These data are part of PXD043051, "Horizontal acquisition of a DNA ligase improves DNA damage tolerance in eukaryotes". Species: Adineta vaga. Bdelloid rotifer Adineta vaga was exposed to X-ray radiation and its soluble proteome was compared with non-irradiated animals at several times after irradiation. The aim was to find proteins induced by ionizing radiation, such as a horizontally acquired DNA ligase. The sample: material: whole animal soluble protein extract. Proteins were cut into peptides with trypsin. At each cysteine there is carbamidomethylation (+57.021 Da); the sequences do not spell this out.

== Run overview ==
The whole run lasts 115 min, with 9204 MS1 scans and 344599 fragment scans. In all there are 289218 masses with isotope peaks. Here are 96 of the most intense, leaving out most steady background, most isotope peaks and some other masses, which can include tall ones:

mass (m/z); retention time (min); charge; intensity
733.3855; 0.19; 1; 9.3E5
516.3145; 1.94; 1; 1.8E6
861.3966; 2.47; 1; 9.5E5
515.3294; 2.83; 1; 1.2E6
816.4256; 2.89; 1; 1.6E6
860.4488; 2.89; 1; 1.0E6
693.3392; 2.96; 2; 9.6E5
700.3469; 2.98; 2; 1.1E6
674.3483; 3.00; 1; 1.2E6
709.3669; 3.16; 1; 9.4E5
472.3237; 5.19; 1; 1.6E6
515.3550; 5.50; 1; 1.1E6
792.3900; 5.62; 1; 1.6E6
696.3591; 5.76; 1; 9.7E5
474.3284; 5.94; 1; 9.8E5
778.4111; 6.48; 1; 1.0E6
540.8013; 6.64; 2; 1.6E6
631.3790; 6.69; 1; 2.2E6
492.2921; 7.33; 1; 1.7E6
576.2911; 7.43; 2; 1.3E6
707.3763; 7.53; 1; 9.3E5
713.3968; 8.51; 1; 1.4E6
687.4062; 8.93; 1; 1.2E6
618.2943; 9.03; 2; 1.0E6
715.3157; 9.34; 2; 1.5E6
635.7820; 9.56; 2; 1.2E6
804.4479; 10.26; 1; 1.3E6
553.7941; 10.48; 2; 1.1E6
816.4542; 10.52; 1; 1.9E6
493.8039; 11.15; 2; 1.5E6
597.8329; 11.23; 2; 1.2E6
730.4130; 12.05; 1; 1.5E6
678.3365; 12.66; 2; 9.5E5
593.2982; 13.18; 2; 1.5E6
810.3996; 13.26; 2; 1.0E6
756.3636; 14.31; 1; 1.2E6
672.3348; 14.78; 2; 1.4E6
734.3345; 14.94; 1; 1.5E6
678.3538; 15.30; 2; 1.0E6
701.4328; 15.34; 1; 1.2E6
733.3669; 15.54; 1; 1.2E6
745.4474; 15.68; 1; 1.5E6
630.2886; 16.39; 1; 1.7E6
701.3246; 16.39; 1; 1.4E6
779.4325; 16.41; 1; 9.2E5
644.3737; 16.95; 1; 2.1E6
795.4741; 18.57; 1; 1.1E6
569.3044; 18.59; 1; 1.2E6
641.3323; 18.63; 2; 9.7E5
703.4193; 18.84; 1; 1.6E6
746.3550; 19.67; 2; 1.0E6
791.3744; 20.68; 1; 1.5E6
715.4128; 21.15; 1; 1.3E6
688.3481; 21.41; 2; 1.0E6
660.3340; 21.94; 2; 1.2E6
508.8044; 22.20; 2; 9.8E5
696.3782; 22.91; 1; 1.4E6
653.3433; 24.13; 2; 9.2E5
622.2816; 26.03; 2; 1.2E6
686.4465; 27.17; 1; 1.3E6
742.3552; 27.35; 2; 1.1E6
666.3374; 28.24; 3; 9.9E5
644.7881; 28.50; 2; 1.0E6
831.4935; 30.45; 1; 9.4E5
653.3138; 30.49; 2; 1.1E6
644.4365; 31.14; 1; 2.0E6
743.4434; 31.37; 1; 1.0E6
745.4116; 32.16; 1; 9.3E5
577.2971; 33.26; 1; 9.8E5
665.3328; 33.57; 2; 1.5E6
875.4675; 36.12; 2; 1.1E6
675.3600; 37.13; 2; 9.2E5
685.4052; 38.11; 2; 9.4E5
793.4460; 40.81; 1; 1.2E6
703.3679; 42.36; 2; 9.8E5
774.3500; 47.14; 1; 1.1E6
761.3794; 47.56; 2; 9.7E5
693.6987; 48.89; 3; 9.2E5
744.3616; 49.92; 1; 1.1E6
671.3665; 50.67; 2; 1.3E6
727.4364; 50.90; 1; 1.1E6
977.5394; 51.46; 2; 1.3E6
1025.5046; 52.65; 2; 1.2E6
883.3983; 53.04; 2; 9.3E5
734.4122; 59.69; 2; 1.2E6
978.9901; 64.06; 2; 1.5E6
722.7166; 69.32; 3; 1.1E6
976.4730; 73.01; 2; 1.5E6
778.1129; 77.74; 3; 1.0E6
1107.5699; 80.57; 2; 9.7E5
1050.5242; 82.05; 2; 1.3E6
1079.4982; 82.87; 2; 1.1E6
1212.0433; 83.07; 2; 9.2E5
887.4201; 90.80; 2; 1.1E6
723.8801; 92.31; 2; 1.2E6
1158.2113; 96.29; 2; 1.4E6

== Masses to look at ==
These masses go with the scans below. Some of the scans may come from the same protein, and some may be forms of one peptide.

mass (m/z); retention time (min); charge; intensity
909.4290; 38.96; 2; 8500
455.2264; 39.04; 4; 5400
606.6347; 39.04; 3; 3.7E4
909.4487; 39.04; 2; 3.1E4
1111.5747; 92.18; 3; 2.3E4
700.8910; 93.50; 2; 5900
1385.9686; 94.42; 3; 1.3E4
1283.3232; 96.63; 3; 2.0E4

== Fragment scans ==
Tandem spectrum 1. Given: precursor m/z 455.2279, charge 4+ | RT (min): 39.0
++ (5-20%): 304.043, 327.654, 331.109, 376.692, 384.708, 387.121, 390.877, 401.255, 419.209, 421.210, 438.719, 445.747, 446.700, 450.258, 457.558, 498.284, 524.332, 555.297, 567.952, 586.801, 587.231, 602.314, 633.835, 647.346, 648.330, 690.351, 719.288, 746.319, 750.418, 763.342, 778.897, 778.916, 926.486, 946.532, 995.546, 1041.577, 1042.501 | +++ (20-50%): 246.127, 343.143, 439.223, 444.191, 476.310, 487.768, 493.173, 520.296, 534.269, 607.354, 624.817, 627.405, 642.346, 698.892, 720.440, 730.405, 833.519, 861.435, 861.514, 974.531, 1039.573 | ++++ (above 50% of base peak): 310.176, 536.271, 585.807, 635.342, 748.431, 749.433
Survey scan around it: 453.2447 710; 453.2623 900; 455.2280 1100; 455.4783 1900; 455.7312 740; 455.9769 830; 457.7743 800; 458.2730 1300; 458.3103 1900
Fragment assignments: y2 +YK = 310.176; y3 +E = 439.223; y4 +P = 536.271; y8 = 1039.573; y8++ = 520.296; y9++ +M = 585.807; y9+++ = 390.877; y10++ +L = 642.346; y11++ +L = 698.892; y12++ +C = 778.916; b11++ = 690.351; y3-H2O = 421.210; y6-H2O++ = 376.692; y10-NH3++ = 633.835; internal MVR[Methyl]P = 498.284
Ranked matches:
  TCCLLMVR[Methyl]PHPEYK (medium, 75%)

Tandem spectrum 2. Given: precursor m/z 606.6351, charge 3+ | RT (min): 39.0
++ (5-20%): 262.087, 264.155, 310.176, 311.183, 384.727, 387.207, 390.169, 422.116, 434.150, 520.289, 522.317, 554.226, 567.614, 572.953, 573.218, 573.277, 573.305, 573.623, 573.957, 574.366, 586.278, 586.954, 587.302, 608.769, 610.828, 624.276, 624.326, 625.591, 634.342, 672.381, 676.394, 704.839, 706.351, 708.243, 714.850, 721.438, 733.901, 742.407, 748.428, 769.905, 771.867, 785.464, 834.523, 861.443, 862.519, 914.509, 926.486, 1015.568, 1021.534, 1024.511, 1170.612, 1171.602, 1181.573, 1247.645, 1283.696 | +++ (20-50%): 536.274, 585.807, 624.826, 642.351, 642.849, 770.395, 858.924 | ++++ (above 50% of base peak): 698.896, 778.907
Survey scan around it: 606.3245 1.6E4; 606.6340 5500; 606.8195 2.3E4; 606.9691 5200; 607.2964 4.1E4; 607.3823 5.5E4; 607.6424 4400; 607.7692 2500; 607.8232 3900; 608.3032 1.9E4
Fragment assignments: y2 +YK = 310.176; y4 +PE = 536.274; y6 +PH = 770.395; y8++ +VR[Methyl] = 520.289; y9 +M = 1170.612; y9++ = 585.807; y10 +L = 1283.696; y10++ = 642.351; y11++ +L = 698.896; y12++ +C = 778.907; y13++ +C = 858.924; y13+++ = 572.953; b2 +TC = 262.087; b3 +C = 422.116; b9++ = 573.277; y12-H2O++ = 769.905; internal CLL = 387.207; internal PEY = 390.169; internal PHPEY = 624.276; y10++ 13C = 642.849
Ranked matches:
  TCCLLMVR[Methyl]PHPEYK (medium, 70%)

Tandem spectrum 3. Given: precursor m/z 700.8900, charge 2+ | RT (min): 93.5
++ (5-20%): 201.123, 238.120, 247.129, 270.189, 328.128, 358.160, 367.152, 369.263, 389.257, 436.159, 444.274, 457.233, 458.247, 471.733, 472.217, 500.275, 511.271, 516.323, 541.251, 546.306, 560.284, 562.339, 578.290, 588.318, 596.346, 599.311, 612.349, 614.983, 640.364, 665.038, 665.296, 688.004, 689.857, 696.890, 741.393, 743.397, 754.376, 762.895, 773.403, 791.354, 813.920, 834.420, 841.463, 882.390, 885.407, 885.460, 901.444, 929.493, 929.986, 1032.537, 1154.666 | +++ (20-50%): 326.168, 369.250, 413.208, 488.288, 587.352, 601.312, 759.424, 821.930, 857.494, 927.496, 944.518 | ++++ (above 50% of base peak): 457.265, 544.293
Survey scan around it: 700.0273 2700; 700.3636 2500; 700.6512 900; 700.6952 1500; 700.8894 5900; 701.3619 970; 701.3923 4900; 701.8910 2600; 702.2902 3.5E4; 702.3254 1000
Fragment assignments: y2 +DI = 247.129; y4 +PI = 457.265; y5 +S = 544.293; y9 = 885.460; y10 +F = 1032.537; b4 = 369.250; b5 +F = 516.323; b6 +A = 587.352; b9 +GNV = 857.494; b10 +S = 944.518; b12 +PI = 1154.666; b8-NH3 = 741.393; b10-NH3 = 927.496
Ranked matches:
  GLVVFAGNVSPIDI (medium, 75%)

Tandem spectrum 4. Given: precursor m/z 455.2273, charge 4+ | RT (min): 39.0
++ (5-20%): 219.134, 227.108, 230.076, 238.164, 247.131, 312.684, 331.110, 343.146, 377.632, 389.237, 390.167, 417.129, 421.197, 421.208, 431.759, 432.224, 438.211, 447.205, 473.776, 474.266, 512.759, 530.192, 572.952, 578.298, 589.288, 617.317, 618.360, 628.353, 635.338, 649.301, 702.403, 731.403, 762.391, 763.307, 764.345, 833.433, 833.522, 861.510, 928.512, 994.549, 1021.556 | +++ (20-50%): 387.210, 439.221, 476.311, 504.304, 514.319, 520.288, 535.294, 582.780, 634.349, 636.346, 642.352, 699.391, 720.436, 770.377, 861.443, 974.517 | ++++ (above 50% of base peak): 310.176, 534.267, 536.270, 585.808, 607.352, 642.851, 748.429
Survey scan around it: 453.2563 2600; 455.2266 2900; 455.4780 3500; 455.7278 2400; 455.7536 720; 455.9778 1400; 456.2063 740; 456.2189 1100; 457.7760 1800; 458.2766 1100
Fragment assignments: y2 +YK = 310.176; y3 +E = 439.221; y4 +P = 536.270; y6 +PH = 770.377; y8++ +VR[Methyl] = 520.288; y9++ +M = 585.808; y10++ +L = 642.352; y13+++ +CCL = 572.952; y3-H2O = 421.208; y8-H2O = 1021.556; internal PEY = 390.167; internal VR[Methyl]PH = 504.304; internal LMVR[Methyl] = 514.319
Ranked matches:
  TCCLLMVR[Methyl]PHPEYK (fairly high, 85%)

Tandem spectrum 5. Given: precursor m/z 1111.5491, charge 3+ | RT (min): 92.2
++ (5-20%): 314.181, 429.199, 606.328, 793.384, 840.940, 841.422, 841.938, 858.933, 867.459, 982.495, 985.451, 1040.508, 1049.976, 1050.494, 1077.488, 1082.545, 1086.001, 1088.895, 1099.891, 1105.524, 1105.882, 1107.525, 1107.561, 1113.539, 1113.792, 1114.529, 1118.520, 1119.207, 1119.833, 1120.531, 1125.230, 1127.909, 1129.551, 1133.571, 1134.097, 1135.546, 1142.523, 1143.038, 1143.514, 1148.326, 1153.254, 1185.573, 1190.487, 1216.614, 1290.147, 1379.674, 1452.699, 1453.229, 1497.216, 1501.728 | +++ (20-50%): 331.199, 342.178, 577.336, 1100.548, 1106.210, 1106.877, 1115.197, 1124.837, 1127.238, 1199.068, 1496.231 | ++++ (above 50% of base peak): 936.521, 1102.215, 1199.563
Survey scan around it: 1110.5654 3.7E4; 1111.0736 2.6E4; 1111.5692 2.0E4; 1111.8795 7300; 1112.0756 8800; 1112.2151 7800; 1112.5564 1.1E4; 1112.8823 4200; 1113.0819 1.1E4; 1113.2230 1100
Fragment assignments: y3 +PSK = 331.199; y5 +FV = 577.336; y8 +PYV = 936.521; y22++ = 1290.147; y26++ = 1496.231; b4 = 342.178; b9 = 867.459; b19++ = 1049.976; b21++ +AN = 1142.523; b22++ +I = 1199.068; b27++ = 1501.728; a4 = 314.181; precursor-NH3+++ = 1105.882; internal PYVFV = 606.328; precursor-NH3+++ 13C = 1106.210; b22++ 13C = 1199.563
Ranked matches:
  AGNVSPIDIYSHMPVVCEEANIPYVFVPSK (fairly high, 90%)

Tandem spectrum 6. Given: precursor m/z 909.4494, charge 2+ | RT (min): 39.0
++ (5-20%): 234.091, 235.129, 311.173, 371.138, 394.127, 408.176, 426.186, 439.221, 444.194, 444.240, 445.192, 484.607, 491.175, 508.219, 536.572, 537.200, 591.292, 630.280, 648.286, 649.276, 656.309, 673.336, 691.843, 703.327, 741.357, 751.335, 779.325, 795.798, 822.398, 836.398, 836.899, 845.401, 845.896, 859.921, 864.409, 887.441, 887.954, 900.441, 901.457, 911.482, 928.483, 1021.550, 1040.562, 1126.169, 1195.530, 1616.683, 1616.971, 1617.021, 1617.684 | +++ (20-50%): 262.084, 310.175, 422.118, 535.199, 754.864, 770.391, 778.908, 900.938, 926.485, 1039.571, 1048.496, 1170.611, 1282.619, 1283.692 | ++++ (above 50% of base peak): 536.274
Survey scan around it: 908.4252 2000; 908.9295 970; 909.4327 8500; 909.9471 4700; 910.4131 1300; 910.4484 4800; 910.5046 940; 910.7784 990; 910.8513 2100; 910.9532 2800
The same neutral mass as scan 4, in a different charge state and at about the same time. Recurring here: scan 4's y2, y3, y4 and y6.
Fragment assignments: y2 +YK = 310.175; y3 +E = 439.221; y4 +P = 536.274; y5 +H = 673.336; y6 +P = 770.391; y8 +VR[Methyl] = 1039.571; y9 +M = 1170.611; y10 +L = 1283.692; y12++ +CL = 778.908; b2 +TC = 262.084; b3 +C = 422.118; b4 +L = 535.199; b5 +L = 648.286; b6 +M = 779.325; b8 +VR[Methyl] = 1048.496; b10 +PH = 1282.619; b12++ +PE = 754.864; b13++ +Y = 836.398; y5-NH3 = 656.309; y8-H2O = 1021.550; b5-H2O = 630.280; a2 = 234.091; a3 = 394.127; a6 = 751.335; precursor-H2O++ = 900.441; precursor-NH3++ = 900.938; b13++ 13C = 836.899
Ranked matches:
  TCCLLMVR[Methyl]PHPEYK (medium, 80%)

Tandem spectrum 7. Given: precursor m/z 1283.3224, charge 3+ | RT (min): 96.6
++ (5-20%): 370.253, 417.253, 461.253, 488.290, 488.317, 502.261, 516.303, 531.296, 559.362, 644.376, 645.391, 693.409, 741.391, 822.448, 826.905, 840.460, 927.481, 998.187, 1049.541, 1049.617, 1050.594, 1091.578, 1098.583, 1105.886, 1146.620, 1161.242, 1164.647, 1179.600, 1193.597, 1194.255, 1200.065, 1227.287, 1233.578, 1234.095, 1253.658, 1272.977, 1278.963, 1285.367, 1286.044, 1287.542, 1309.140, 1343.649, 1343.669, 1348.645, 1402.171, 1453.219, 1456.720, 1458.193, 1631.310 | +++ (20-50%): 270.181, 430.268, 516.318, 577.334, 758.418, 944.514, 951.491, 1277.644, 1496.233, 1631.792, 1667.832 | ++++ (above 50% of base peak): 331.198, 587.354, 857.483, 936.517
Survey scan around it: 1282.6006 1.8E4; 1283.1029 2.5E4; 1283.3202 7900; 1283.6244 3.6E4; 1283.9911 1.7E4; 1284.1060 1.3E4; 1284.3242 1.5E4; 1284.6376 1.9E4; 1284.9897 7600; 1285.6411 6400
Relative to scan 5, this peptide measures about 515.32 Da heavier. The peaks in common include that scan's y3, y5, y8 and y26++. Shifted by that mass, divided by the ion's charge: scan 5's b4 to 857.483 (b9 here), b22++ to 1456.720 (b27++ here).
Fragment assignments: y3 +PSK = 331.198; y4 +V = 430.268; y5 +F = 577.334; y8 +PYV = 936.517; y14++ = 826.905; y26++ = 1496.233; y29++ +GNV = 1631.310; y32+++ +VFA = 1193.597; b3 +GLV = 270.181; b5 +VF = 516.318; b6 +A = 587.354; b7 +G = 644.376; b8 +N = 758.418; b9 +V = 857.483; b10 +S = 944.514; b21++ = 1098.583; b27++ = 1456.720; y7-NH3 = 822.448; y9-H2O++ = 516.303; y10-NH3 = 1146.620; b8-NH3 = 741.391; b9-NH3 = 840.460; a6 = 559.362; precursor-NH3+++ = 1277.644; internal VVFA = 417.253
Ranked matches:
  GLVVFAGNVSPIDIYSHMPVVCEEANIPYVFVPSK (fairly high, 90%)

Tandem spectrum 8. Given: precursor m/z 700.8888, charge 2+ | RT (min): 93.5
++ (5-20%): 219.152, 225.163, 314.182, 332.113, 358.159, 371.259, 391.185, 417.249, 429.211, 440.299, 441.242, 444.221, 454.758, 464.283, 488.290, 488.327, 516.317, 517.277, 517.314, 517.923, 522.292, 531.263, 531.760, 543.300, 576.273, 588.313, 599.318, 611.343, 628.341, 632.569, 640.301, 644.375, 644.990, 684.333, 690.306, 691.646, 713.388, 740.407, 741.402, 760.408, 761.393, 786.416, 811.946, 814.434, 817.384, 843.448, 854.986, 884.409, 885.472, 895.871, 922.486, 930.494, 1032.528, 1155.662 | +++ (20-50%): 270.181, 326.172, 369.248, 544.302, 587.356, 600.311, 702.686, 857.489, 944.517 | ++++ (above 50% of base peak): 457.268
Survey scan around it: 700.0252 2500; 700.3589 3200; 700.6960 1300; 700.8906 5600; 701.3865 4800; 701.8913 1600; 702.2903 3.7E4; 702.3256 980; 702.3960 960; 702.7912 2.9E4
Compared with scan 7, the neutral mass is about 2447.18 Da lighter. The peaks in common include that scan's b3, b5, b6, b7, b9 and b10.
Fragment assignments: y4 = 457.268; y5 +S = 544.302; y8 +GNV = 814.434; y9 +A = 885.472; y10 +F = 1032.528; b3 +GLV = 270.181; b4 +V = 369.248; b5 +F = 516.317; b6 +A = 587.356; b7 +G = 644.375; b9 +NV = 857.489; b10 +S = 944.517; b8-H2O = 740.407; b8-NH3 = 741.402; a5 = 488.327; internal PID = 326.172; internal VVFA = 417.249
Ranked matches:
  GLVVFAGNVSPIDI (high, 99%)

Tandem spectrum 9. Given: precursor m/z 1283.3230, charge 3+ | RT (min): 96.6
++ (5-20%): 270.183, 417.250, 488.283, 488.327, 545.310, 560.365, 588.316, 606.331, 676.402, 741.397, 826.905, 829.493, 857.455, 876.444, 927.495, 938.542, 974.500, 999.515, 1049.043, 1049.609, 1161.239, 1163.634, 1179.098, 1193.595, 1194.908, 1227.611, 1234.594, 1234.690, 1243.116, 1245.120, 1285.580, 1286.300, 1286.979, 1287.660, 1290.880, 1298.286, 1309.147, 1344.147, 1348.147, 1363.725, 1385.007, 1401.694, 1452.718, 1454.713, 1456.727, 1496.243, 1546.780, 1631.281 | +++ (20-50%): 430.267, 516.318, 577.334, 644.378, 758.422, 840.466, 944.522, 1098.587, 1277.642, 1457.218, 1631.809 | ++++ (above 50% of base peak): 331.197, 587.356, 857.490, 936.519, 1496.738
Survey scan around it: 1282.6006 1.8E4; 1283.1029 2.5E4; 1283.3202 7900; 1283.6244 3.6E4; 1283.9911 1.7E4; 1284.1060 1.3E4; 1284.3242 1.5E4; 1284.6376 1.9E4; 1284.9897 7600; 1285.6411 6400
The same precursor as scan 7 and at about the same time. The peaks in common include scan 7's y3, y4, y5, y8, y14++, y26++, y29++ and y32+++.
Fragment assignments: y3 +PSK = 331.197; y4 +V = 430.267; y5 +F = 577.334; y6 +V = 676.402; y8 +PY = 936.519; y9 +I = 1049.609; y10 +N = 1163.634; y11 +A = 1234.690; y12 +E = 1363.725; y14++ +CE = 826.905; y15++ +V = 876.444; y17++ +PV = 974.500; y25++ = 1452.718; y26++ +S = 1496.243; y29++ +GNV = 1631.281; y32+++ +VFA = 1193.595; b3 +GLV = 270.183; b5 +VF = 516.318; b6 +A = 587.356; b7 +G = 644.378; b8 +N = 758.422; b9 +V = 857.490; b10 +S = 944.522; b19++ = 999.515; b20++ +V = 1049.043; b21++ +V = 1098.587; b23++ +CE = 1243.116; b27++ = 1456.727; b8-NH3 = 741.397; b9-NH3 = 840.466; b10-NH3 = 927.495; b23-NH3++ = 1234.594; b28-NH3++ = 1496.738; a5 = 488.327; a9 = 829.493; precursor-NH3+++ = 1277.642; internal VVFA = 417.250; internal PYVFV = 606.331; b27++ 13C = 1457.218
Ranked matches:
  GLVVFAGNVSPIDIYSHMPVVCEEANIPYVFVPSK (high, 98%)

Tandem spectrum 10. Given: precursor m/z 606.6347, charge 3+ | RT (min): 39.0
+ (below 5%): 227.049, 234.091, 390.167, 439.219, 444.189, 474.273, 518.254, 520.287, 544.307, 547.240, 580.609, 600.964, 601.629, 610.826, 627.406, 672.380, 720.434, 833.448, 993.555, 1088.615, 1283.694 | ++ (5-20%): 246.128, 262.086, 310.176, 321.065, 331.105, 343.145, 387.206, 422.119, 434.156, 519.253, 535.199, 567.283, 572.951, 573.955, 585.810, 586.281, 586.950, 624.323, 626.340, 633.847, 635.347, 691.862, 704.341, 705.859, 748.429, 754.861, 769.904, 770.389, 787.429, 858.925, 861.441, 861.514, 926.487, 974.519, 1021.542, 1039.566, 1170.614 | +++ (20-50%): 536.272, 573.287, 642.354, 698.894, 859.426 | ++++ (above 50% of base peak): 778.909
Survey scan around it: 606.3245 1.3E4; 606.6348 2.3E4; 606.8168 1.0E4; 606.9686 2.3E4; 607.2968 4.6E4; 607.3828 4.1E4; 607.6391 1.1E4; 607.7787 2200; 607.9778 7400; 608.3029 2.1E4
Same neutral mass as scan 4, in a different charge state and at about the same time. Shared peaks include that scan's y2, y3, y4, y6, y8++, y9++, y10++ and y13+++.
Fragment assignments: y2 +YK = 310.176; y3 +E = 439.219; y4 +P = 536.272; y6 +PH = 770.389; y8 +VR[Methyl] = 1039.566; y8++ = 520.287; y9 +M = 1170.614; y9++ = 585.810; y10 +L = 1283.694; y10++ = 642.354; y11++ +L = 698.894; y12++ +C = 778.909; y13++ +C = 858.925; y13+++ = 572.951; b2 +TC = 262.086; b3 +C = 422.119; b4 +L = 535.199; b9++ = 573.287; b12++ +HPE = 754.861; y4-NH3 = 519.253; y12-H2O++ = 769.904; a2 = 234.091; precursor-NH3+++ = 600.964; internal CLL = 387.206; internal PEY = 390.167; internal CCL = 434.156; internal CCLL = 547.240; y13++ 13C = 859.426
Ranked matches:
  TCCLLMVR[Methyl]PHPEYK (medium, 70%)

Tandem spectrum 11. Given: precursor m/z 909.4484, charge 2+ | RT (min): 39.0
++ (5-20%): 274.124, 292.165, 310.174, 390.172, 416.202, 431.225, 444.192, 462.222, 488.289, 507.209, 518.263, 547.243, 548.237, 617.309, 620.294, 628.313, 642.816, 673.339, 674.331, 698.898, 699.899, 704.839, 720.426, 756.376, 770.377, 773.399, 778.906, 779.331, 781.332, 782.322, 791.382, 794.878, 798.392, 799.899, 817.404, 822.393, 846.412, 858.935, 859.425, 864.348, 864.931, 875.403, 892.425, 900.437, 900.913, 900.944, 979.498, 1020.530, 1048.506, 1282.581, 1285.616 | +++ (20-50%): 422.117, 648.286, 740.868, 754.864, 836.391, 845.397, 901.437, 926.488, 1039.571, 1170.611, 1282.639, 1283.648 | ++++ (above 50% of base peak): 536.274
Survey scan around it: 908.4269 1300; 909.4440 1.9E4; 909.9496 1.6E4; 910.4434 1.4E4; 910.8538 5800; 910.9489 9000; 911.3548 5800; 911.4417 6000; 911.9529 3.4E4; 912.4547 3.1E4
Fragment assignments: no assignments
Ranked matches: unassigned

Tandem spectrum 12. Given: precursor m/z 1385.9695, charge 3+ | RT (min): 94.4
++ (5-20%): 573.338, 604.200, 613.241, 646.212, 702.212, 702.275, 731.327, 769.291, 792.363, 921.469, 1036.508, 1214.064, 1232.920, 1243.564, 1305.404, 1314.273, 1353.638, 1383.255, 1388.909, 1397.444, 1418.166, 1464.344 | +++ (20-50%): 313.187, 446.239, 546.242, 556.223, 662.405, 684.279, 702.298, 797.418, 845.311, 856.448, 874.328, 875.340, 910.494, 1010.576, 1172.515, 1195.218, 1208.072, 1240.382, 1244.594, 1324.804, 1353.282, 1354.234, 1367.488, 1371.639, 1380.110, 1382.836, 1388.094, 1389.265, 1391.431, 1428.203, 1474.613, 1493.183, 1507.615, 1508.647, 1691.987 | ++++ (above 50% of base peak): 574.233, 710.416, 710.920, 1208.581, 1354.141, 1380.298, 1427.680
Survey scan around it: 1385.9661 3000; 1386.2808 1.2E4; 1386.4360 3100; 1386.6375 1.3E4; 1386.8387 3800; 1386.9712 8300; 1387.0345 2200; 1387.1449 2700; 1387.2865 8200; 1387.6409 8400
Fragment assignments: no assignments
Ranked matches: no peptide assigned

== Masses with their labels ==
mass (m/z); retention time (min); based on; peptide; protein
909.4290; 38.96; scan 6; TCCLLMVR[Methyl]PHPEYK (uncertain); SUN domain-containing protein (A0A814IAY3), if the peptide is right
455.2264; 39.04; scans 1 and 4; TCCLLMVR[Methyl]PHPEYK; SUN domain-containing protein (A0A814IAY3)
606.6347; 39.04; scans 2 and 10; TCCLLMVR[Methyl]PHPEYK (uncertain); SUN domain-containing protein (A0A814IAY3), if the peptide is right
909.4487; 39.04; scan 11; unknown; -
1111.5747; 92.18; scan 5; AGNVSPIDIYSHMPVVCEEANIPYVFVPSK; SUN domain-containing protein (A0A814IAY3)
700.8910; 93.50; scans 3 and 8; GLVVFAGNVSPIDI; SUN domain-containing protein (A0A814IAY3)
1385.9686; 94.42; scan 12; unknown; -
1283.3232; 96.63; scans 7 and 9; GLVVFAGNVSPIDIYSHMPVVCEEANIPYVFVPSK; SUN domain-containing protein (A0A814IAY3)

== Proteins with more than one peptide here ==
- Scans 4, 5, 7, 8 and 9: 4 peptides of SUN domain-containing protein (XAT740_LOCUS14255, A0A814IAY3, Adineta ricciae). These scans cover residues 87-121 and 133-146 of its 1035 residues. Scans 1, 2, 3, 6 and 10 may belong here too.